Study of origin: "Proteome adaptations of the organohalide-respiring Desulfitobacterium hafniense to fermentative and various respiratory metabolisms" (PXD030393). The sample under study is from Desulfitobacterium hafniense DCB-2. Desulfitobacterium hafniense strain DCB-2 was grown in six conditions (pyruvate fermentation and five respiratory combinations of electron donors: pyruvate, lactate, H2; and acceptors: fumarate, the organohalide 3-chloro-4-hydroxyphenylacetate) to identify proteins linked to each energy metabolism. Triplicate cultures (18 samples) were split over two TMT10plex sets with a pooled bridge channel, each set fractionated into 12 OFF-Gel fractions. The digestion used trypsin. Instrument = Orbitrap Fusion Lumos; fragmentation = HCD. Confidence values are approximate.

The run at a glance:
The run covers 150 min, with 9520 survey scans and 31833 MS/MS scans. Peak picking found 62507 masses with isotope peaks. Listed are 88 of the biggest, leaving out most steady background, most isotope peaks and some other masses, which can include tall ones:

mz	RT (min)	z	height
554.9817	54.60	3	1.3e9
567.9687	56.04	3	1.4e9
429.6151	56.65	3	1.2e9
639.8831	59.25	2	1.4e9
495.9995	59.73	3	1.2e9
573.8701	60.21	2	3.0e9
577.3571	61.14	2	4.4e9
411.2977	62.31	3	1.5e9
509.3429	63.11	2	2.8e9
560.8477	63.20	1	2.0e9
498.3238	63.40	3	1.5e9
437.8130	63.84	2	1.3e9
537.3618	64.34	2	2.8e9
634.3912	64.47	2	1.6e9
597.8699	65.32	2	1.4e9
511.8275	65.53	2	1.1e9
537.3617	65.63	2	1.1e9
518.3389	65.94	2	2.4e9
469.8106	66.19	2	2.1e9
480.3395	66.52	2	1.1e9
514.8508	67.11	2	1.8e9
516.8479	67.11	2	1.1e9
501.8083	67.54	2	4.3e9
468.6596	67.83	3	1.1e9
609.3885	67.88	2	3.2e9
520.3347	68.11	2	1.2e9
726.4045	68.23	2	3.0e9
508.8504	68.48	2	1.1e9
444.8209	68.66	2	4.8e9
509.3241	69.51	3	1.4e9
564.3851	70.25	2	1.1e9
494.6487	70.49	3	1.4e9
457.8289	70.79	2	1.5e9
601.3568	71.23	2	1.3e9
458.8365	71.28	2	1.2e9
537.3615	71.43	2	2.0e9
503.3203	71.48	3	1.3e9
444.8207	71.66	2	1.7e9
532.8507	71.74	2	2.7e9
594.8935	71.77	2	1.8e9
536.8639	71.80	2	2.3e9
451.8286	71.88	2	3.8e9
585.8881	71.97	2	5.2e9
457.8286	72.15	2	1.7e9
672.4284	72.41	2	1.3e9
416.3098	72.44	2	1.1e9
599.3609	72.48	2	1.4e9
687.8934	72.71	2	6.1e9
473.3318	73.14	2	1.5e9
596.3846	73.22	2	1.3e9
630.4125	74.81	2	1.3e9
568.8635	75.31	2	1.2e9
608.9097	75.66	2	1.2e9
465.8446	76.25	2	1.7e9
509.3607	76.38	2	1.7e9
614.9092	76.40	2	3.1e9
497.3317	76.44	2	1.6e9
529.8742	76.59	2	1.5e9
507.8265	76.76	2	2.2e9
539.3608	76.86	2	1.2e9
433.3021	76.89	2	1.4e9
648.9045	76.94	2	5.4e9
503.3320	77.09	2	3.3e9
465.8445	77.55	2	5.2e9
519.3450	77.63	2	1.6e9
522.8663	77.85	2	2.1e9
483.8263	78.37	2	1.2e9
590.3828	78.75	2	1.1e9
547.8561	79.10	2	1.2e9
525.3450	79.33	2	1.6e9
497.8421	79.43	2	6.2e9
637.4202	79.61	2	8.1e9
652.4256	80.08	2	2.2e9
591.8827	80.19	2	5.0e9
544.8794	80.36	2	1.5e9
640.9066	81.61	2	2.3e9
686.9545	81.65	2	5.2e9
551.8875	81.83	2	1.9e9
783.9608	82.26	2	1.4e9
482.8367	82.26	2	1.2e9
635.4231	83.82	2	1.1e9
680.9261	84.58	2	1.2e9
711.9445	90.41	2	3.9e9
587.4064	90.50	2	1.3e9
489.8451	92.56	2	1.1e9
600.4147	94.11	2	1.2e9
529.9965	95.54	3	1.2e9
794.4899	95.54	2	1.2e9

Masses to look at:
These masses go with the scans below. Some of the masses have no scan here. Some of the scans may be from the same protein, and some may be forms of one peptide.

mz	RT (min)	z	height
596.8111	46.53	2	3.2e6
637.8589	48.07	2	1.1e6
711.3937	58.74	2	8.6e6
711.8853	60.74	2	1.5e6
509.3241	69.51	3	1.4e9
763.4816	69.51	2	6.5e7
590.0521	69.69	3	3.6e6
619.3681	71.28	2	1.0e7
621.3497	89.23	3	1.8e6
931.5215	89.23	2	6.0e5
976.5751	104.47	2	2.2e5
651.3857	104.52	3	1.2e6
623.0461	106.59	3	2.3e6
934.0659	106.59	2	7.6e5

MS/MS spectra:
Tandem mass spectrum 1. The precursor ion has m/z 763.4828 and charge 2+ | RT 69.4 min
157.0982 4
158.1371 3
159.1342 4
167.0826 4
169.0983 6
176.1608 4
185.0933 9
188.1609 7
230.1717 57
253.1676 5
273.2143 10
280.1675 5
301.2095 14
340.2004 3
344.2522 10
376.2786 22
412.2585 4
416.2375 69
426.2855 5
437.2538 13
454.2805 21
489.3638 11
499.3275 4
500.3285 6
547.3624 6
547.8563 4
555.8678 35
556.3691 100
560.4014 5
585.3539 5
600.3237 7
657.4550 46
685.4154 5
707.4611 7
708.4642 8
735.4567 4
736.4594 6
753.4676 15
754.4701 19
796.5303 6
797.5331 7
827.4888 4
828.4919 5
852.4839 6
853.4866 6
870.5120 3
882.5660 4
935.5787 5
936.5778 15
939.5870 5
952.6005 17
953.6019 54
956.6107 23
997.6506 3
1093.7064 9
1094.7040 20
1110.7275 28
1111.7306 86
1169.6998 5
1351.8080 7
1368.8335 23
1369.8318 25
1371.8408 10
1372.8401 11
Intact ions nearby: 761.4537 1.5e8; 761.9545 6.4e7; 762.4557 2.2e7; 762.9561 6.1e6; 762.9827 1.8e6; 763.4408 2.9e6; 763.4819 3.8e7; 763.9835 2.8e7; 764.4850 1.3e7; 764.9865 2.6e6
What each peak is: 230.17 whole tag, 273.21 a1, 301.21 b1, 376.28 y1, 416.24 b2, 454.28 internal PSLR, 489.36 y2, 555.87 y8^2, 560.40 y3, 600.32 b4, 657.46 y4, 754.47 precursor-H2O^2, 796.53 y5-NH3, 852.48 b6-NH3, 853.49 b6-NH3 M+1, 1093.71 y8-NH3, 1110.73 y8
Assignment: [TMT6plex]-ADPSLRPALK[TMT6plex] (confidence 99%)
Protein: Small ribosomal subunit protein uS9 (rpsI, B8FW05)

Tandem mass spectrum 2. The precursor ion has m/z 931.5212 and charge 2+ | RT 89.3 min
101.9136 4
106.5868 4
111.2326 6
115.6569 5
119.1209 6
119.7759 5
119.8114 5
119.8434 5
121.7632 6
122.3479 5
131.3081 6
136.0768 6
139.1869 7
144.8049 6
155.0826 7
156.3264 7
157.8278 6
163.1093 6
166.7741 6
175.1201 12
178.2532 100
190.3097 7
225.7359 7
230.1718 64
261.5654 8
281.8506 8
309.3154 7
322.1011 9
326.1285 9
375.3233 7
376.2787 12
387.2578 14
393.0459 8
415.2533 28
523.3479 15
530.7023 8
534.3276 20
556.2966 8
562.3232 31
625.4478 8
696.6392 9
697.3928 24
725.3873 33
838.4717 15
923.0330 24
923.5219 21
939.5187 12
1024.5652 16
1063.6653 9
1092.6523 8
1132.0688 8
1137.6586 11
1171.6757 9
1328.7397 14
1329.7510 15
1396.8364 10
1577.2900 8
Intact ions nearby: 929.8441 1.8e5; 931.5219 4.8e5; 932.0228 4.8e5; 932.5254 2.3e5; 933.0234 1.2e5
What each peak is: 136.08 immonium Y, 230.17 whole tag, 376.28 y1, 387.26 a2, 415.25 b2, 523.35 y2, 534.33 a3, 562.32 b3, 697.39 a4, 725.39 b4, 838.47 b5, 923.52 y6, 939.52 b6, 1024.57 y7, 1137.66 y8
Assignment: [TMT6plex]-GQFYLTGSQQFK[TMT6plex] (confidence 99%)
Protein: Putative GTP-binding protein (Dhaf_0124, B8FZB0)

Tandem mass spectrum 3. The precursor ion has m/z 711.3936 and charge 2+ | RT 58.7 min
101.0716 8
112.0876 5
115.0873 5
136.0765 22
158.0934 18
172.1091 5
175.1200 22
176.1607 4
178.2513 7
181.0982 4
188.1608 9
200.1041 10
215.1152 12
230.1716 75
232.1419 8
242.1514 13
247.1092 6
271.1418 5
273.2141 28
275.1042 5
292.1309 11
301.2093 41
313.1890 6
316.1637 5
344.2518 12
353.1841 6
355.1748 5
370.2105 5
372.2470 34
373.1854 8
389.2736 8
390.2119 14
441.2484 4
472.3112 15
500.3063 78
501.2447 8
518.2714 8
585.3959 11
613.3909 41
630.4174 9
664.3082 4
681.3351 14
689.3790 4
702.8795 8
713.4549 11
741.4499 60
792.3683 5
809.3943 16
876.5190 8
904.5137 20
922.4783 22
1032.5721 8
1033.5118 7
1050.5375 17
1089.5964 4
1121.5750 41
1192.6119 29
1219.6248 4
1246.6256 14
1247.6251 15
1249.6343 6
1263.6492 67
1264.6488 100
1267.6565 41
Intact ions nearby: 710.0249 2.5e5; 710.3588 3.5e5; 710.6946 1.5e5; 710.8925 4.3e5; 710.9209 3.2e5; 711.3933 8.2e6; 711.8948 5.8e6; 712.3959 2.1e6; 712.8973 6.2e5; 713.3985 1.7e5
What each peak is: 101.07 immonium Q, 112.09 immonium R-NH3, 136.08 immonium Y, 158.09 y1-NH3, 172.11 internal AQ-CO, 175.12 y1, 200.10 internal AQ, 215.12 y2-NH3, 230.17 whole tag, 232.14 y2, 242.15 internal QL, 273.21 a1, 292.13 internal QY, 301.21 b1, 313.19 internal AQL, 316.16 y3-NH3, 344.25 a2, 370.21 internal QLQ, 372.25 b2, 373.19 y4-NH3, 390.21 y4, 441.25 internal AQLQ, 472.31 a3, 500.31 b3, 501.24 y5-NH3, 518.27 y5, 585.40 a4, 613.39 b4, 664.31 y6-NH3, 681.34 y6, 702.88 precursor-NH3^2, 713.45 a5, 741.45 b5, 792.37 y7-NH3, 809.39 y7, 876.52 a6, 904.51 b6, 922.48 y8, 1032.57 b7, 1033.51 y9-NH3, 1050.54 y9, 1089.60 b8, 1121.58 y10
Assignment: [TMT6plex]-AAQLQYQGTGR (confidence 99%)
Protein: Small ribosomal subunit protein uS9 (rpsI, B8FW05)

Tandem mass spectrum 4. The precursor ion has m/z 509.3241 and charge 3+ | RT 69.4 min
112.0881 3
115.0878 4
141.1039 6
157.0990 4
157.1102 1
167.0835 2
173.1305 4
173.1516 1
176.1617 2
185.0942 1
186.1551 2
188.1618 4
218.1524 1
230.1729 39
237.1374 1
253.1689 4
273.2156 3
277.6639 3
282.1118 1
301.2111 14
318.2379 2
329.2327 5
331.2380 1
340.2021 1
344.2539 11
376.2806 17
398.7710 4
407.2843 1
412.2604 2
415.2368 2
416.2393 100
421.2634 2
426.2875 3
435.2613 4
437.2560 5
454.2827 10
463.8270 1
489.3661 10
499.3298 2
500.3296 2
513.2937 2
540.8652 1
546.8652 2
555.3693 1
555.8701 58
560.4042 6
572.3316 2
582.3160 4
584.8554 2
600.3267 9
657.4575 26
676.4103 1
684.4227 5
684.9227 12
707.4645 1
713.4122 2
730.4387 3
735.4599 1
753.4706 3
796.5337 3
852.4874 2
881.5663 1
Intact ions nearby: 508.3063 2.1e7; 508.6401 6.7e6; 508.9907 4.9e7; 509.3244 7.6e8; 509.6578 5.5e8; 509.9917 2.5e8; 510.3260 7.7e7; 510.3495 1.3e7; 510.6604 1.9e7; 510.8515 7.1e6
The same neutral mass as scan 1, at another charge and at about the same time. Recurring here: scan 1's b1, b2, b4, y1, y2, y3, y4 and y8^2.
What each peak is: 112.09 immonium R-NH3, 157.10 internal PS-CO, 167.08 internal PS-H2O, 185.09 internal PS, 230.17 whole tag, 273.22 a1, 301.21 b1, 329.23 y4^2, 376.28 y1, 398.77 y5-NH3^2, 407.28 y5^2, 416.24 b2, 435.26 b6^2, 454.28 internal PSLR, 463.83 y6^2, 489.37 y2, 513.29 b3, 546.87 y8-H2O^2, 555.87 y8^2, 560.40 y3, 572.33 a4, 582.32 b4-H2O, 600.33 b4, 657.46 y4, 713.41 b5, 796.53 y5-NH3, 852.49 b6-NH3
Assignment: [TMT6plex]-ADPSLRPALK[TMT6plex] (confidence 99%)
Protein: Small ribosomal subunit protein uS9 (rpsI, B8FW05)

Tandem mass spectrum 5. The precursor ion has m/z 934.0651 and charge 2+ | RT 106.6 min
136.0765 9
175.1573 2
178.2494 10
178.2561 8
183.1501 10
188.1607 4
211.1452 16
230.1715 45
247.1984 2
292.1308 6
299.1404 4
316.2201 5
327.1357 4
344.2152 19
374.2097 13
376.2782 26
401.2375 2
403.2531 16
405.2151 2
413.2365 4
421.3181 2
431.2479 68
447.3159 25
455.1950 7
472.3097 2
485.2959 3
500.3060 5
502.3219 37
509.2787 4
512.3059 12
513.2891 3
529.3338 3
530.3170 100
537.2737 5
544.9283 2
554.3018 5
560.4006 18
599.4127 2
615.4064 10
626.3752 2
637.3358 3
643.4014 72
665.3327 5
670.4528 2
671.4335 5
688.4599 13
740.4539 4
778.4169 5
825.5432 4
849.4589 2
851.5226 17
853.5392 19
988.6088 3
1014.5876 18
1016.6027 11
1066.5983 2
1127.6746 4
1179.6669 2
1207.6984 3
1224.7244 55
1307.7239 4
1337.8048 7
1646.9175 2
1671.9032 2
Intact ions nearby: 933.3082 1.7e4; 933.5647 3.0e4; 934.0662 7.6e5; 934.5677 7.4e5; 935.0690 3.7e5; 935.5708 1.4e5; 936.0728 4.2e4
What each peak is: 136.08 immonium Y, 183.15 internal IP-CO, 211.15 internal IP, 230.17 whole tag, 292.13 internal YQ, 299.14 internal YY-CO, 316.22 a1, 327.14 internal YY, 344.22 b1, 374.21 internal PIY, 376.28 y1, 403.25 a2, 405.22 internal YQL, 413.24 b2-H2O, 431.25 b2, 447.32 y2, 455.20 internal YYQ, 502.32 a3, 512.31 b3-H2O, 513.29 b3-NH3, 530.32 b3, 537.27 internal PIYY, 560.40 y3, 615.41 a4, 626.38 b4-NH3, 643.40 b4, 665.33 internal PIYYQ, 670.45 y4-H2O, 671.43 y4-NH3, 688.46 y4, 740.45 b5, 778.42 internal PIYYQL, 825.54 a6, 851.52 y5, 853.54 b6, 988.61 a7, 1014.59 y6, 1016.60 b7, 1127.67 y7, 1179.67 b8, 1207.70 y8-NH3, 1224.72 y8, 1307.72 b9, 1337.80 y9
Assignment: [TMT6plex]-NSVIPIYYQLAK[TMT6plex] (confidence 99%)
Protein: Transcriptional regulator, GntR family (Dhaf_2930, B8FYN0)

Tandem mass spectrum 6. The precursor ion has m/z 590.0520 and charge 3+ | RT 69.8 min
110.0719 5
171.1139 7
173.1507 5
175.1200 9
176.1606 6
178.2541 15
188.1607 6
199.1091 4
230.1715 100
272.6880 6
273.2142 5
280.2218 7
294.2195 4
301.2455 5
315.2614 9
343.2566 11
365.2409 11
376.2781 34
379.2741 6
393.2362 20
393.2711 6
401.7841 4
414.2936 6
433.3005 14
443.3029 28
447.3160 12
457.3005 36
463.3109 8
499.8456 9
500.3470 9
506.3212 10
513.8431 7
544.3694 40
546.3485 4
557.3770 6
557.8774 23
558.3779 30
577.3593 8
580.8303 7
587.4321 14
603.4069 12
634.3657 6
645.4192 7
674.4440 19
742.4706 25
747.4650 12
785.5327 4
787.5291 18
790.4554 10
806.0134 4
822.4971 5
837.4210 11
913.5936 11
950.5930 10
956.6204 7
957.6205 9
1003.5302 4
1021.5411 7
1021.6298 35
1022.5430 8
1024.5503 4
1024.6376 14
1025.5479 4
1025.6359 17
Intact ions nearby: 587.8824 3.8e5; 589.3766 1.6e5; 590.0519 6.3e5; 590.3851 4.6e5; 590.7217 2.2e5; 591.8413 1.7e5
What each peak is: 230.17 whole tag, 272.69 y3^2, 294.22 b1^2, 376.28 y1, 393.27 b3^2, 447.32 y2, 457.30 b4^2, 513.84 b5^2, 544.37 y3, 587.43 b1, 645.42 y4, 742.47 y5, 785.53 b3, 913.59 b4
Assignment: [TMT6plex]-K[TMT6plex]PTQIPTPAK[TMT6plex] (confidence 99%)
Protein: Metallo-beta-lactamase domain-containing protein (DSY0769, Q24ZI4)

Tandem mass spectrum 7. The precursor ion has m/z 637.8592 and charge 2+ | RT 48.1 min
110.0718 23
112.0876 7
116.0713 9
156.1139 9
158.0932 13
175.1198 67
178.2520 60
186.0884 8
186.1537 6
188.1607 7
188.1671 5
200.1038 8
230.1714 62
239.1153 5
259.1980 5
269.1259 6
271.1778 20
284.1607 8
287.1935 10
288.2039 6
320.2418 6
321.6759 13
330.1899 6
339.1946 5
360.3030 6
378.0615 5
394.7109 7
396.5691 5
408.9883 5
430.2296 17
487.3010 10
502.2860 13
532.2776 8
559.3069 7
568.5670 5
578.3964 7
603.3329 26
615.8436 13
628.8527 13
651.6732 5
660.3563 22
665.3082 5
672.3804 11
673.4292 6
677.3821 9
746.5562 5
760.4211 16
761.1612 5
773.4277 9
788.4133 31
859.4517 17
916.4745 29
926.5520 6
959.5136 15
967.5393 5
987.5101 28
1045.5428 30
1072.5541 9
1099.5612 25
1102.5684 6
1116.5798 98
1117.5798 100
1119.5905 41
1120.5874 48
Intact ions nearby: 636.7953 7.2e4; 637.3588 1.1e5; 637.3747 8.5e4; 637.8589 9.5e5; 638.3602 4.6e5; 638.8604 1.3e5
What each peak is: 112.09 immonium R-NH3, 158.09 y1-NH3, 175.12 y1, 200.10 internal AGA, 230.17 whole tag, 259.20 a1, 271.18 y2-NH3, 287.19 b1, 288.20 y2, 487.30 y5, 502.29 b4, 603.33 b5, 628.85 precursor-H2O^2, 660.36 b6, 672.38 y7, 760.42 a7, 773.43 y8, 788.41 b7, 859.45 b8, 916.47 b9, 959.51 a10, 987.51 b10
Assignment: [TMT6plex]-GGGTTGQAGALR (confidence 99%)
Protein: Small ribosomal subunit protein uS9 (rpsI, B8FW05)

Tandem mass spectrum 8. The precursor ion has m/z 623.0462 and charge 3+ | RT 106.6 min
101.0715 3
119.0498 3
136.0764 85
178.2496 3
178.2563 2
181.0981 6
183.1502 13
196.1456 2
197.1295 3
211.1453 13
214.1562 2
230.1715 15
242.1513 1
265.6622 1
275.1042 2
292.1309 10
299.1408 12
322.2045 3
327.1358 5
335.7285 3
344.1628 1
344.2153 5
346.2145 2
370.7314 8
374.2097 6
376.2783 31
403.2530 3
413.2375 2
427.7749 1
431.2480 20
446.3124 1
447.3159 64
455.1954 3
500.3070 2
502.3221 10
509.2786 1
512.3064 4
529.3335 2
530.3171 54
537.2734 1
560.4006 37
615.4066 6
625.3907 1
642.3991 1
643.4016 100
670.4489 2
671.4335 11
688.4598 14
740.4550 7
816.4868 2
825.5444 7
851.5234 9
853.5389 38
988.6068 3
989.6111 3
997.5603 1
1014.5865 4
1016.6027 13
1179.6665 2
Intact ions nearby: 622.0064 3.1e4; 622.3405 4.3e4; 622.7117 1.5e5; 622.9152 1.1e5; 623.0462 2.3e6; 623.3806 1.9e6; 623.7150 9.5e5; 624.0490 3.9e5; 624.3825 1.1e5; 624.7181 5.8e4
The same neutral mass as scan 5, at another charge and at about the same time. The peaks in common include that scan's b7, b8, y1, y2, y3, y4, y5 and y6.
What each peak is: 101.07 immonium Q, 136.08 immonium Y, 183.15 internal IP-CO, 211.15 internal IP, 214.16 internal QL-CO, 230.17 whole tag, 242.15 internal QL, 292.13 internal YQ, 299.14 internal YY-CO, 327.14 internal YY, 344.22 b1, 374.21 internal PIY, 376.28 y1, 403.25 a2, 413.24 b2-H2O, 431.25 b2, 447.32 y2, 455.20 internal YYQ, 502.32 a3, 512.31 b3-H2O, 530.32 b3, 537.27 internal PIYY, 560.40 y3, 615.41 a4, 625.39 b4-H2O, 643.40 b4, 670.45 y4-H2O, 671.43 y4-NH3, 688.46 y4, 740.46 b5, 825.54 a6, 851.52 y5, 853.54 b6, 988.61 a7, 989.61 a7 M+1, 997.56 y6-NH3, 1014.59 y6, 1016.60 b7, 1179.67 b8
Assignment: [TMT6plex]-NSVIPIYYQLAK[TMT6plex] (confidence 99%)
Protein: Transcriptional regulator, GntR family (Dhaf_2930, B8FYN0)

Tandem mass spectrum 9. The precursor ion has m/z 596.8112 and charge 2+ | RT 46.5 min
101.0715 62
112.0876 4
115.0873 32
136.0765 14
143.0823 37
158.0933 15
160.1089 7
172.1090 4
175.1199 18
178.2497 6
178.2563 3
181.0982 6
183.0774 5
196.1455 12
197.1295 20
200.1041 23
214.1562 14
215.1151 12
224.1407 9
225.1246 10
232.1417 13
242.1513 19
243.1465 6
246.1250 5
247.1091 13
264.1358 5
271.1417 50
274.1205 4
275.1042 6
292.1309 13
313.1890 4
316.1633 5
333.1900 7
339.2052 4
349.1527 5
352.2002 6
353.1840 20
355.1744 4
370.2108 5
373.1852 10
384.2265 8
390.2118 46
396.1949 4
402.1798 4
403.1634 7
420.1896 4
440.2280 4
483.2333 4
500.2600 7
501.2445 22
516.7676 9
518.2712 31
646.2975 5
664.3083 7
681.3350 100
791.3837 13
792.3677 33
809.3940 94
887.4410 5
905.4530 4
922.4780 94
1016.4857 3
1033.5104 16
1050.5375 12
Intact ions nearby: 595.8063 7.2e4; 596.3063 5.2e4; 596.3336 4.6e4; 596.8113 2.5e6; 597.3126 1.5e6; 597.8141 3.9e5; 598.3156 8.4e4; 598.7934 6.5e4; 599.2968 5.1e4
Compared with scan 3, the neutral mass is about 229.16 Da lighter. Recurring here: that scan's y1, y2, y4, y5, y6, y7, y8 and y9. Shifted by that mass: that scan's b2 to 143.08, b3 to 271.14, b4 to 384.23.
What each peak is: 101.07 immonium Q, 112.09 immonium R-NH3, 115.09 a2, 136.08 immonium Y, 143.08 b2, 158.09 y1-NH3, 172.11 internal AQ-CO, 175.12 y1, 200.10 internal AQ, 214.16 internal QL-CO, 215.12 y2-NH3, 232.14 y2, 242.15 internal QL, 243.15 a3, 264.14 internal QY-CO, 271.14 b3, 292.13 internal QY, 313.19 internal AQL, 316.16 y3-NH3, 333.19 y3, 349.15 internal YQG, 370.21 internal QLQ, 373.19 y4-NH3, 384.23 b4, 390.21 y4, 396.19 y7-H2O^2, 420.19 internal QYQ, 500.26 y5-H2O, 501.24 y5-NH3, 516.77 y9-H2O^2, 518.27 y5, 664.31 y6-NH3, 681.34 y6, 791.38 y7-H2O, 792.37 y7-NH3, 809.39 y7, 905.45 y8-NH3, 922.48 y8, 1033.51 y9-NH3, 1050.54 y9
Assignment: AAQLQYQGTGR (confidence 99%)
Protein: Small ribosomal subunit protein uS9 (rpsI, B8FW05)

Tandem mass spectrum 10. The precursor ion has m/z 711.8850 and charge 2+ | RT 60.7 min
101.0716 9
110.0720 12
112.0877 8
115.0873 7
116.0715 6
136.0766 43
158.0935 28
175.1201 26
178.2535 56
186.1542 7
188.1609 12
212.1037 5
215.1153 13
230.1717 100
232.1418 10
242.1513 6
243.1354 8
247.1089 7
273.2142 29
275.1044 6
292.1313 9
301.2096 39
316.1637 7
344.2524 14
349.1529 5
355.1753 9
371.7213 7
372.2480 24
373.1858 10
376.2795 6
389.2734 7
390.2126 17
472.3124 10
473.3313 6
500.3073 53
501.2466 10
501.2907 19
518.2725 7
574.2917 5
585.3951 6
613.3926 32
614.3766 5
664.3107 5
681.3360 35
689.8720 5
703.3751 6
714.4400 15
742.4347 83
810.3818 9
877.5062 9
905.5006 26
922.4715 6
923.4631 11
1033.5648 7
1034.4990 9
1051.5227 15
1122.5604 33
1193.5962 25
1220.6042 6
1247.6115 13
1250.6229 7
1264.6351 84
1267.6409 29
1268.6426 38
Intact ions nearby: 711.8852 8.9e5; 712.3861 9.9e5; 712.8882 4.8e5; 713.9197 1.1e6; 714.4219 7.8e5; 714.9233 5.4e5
Compared with scan 3, the neutral mass is about 0.98 Da heavier. The peaks in common include that scan's b2, b3, b4, y1, y2, y4, y5 and y6. Moved by the same mass: that scan's b5 to 742.43, b6 to 905.50, b7 to 1033.56, y7 to 810.38, y8 to 923.46.
What each peak is: 101.07 immonium Q, 112.09 immonium R-NH3, 136.08 immonium Y, 158.09 y1-NH3, 175.12 y1, 215.12 y2-NH3, 230.17 whole tag, 232.14 y2, 242.15 internal QL, 243.14 internal LQ[Deamidated], 273.21 a1, 292.13 internal YQ, 301.21 b1, 316.16 y3-NH3, 344.25 a2, 349.15 internal YQG, 372.25 b2, 373.19 y4-NH3, 390.21 y4, 472.31 a3, 500.31 b3, 501.25 y5-NH3, 518.27 y5, 585.40 a4, 613.39 b4, 664.31 y6-NH3, 681.34 y6, 703.38 precursor-NH3^2, 714.44 a5, 742.43 b5, 810.38 y7, 877.51 a6, 905.50 b6, 923.46 y8, 1033.56 b7, 1034.50 y9-NH3, 1051.52 y9, 1122.56 y10
Assignment: [TMT6plex]-AAQLQ[Deamidated]YQGTGR (confidence 99%)
Protein: Small ribosomal subunit protein uS9 (rpsI, B8FW05)

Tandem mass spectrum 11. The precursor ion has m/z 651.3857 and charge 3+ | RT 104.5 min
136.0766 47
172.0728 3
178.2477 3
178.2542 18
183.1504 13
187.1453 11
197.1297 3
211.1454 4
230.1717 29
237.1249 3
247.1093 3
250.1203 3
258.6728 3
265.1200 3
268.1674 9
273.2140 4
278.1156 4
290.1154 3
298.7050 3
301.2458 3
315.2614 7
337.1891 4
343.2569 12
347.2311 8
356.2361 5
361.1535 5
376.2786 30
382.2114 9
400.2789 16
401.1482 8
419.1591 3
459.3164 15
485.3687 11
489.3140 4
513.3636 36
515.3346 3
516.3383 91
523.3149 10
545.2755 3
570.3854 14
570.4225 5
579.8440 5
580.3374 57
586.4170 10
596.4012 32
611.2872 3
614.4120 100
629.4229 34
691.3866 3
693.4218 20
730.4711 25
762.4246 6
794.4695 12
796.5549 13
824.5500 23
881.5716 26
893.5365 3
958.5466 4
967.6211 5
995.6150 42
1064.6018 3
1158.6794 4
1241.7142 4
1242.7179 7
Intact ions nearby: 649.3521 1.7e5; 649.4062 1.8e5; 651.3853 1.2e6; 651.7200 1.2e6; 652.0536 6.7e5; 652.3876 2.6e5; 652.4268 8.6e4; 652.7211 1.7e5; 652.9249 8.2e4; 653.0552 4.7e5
What each peak is: 136.08 immonium Y, 172.07 internal GN, 183.15 internal PL-CO, 211.15 internal PL, 230.17 whole tag, 237.12 internal YT-CO, 247.11 internal YT-H2O, 250.12 internal NY-CO, 265.12 internal YT, 268.17 internal PLG, 278.12 internal NY, 315.26 a1, 343.26 b1, 376.28 y1, 382.21 internal PLGN, 400.28 b2, 459.32 y2-CH4SO, 485.37 a3, 513.36 b3, 516.34 y3-CH4SO, 523.31 y2, 545.28 internal PLGNY, 580.34 y3, 586.42 a4, 596.40 b4-H2O, 614.41 b4, 629.42 y4-CH4SO, 693.42 y4, 730.47 y5-CH4SO, 794.47 y5, 796.55 a6, 824.55 b6, 881.57 b7, 893.54 y6-CH4SO, 967.62 a8, 995.62 b8, 1064.60 y8-CH4SO, 1158.68 b9, 1241.71 b10-H2O
Assignment: [TMT6plex]-IGLTPLGNYTIGM[Oxidation]K[TMT6plex] (confidence 99%)
Protein: Metallo-beta-lactamase domain-containing protein (DSY0769, Q24ZI4)

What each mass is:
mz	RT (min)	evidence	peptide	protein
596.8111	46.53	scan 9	AAQLQYQGTGR	rpsI
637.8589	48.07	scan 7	[TMT6plex]-GGGTTGQAGALR	rpsI
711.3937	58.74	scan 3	[TMT6plex]-AAQLQYQGTGR	rpsI
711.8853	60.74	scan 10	[TMT6plex]-AAQLQ[Deamidated]YQGTGR	rpsI
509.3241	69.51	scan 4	[TMT6plex]-ADPSLRPALK[TMT6plex]	rpsI
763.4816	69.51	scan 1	[TMT6plex]-ADPSLRPALK[TMT6plex]	rpsI
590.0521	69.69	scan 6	[TMT6plex]-K[TMT6plex]PTQIPTPAK[TMT6plex]	Metallo-beta-lactamase domain-containing protein (Q24ZI4)
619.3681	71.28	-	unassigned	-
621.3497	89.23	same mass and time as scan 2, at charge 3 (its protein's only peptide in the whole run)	[TMT6plex]-GQFYLTGSQQFK[TMT6plex]	Putative GTP-binding protein (B8FZB0) (rests on one peptide)
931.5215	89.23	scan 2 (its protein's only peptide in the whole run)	[TMT6plex]-GQFYLTGSQQFK[TMT6plex]	Putative GTP-binding protein (B8FZB0) (rests on one peptide)
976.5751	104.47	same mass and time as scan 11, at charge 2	[TMT6plex]-IGLTPLGNYTIGM[Oxidation]K[TMT6plex]	Metallo-beta-lactamase domain-containing protein (Q24ZI4)
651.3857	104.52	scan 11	[TMT6plex]-IGLTPLGNYTIGM[Oxidation]K[TMT6plex]	Metallo-beta-lactamase domain-containing protein (Q24ZI4)
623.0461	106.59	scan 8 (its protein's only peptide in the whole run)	[TMT6plex]-NSVIPIYYQLAK[TMT6plex]	Transcriptional regulator, GntR family (B8FYN0) (rests on one peptide)
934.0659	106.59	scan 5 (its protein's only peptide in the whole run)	[TMT6plex]-NSVIPIYYQLAK[TMT6plex]	Transcriptional regulator, GntR family (B8FYN0) (rests on one peptide)

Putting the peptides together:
- Scans 1, 3, 4, 7, 9 and 10: 3 peptides of Small ribosomal subunit protein uS9 (rpsI, B8FW05). These scans cover residues 2-12, 70-81 and 91-100 of its 131 residues.
- Scans 6 and 11: 2 peptides of Metallo-beta-lactamase domain-containing protein (DSY0769, Q24ZI4). These scans cover residues 44-53 and 88-101 of its 314 residues.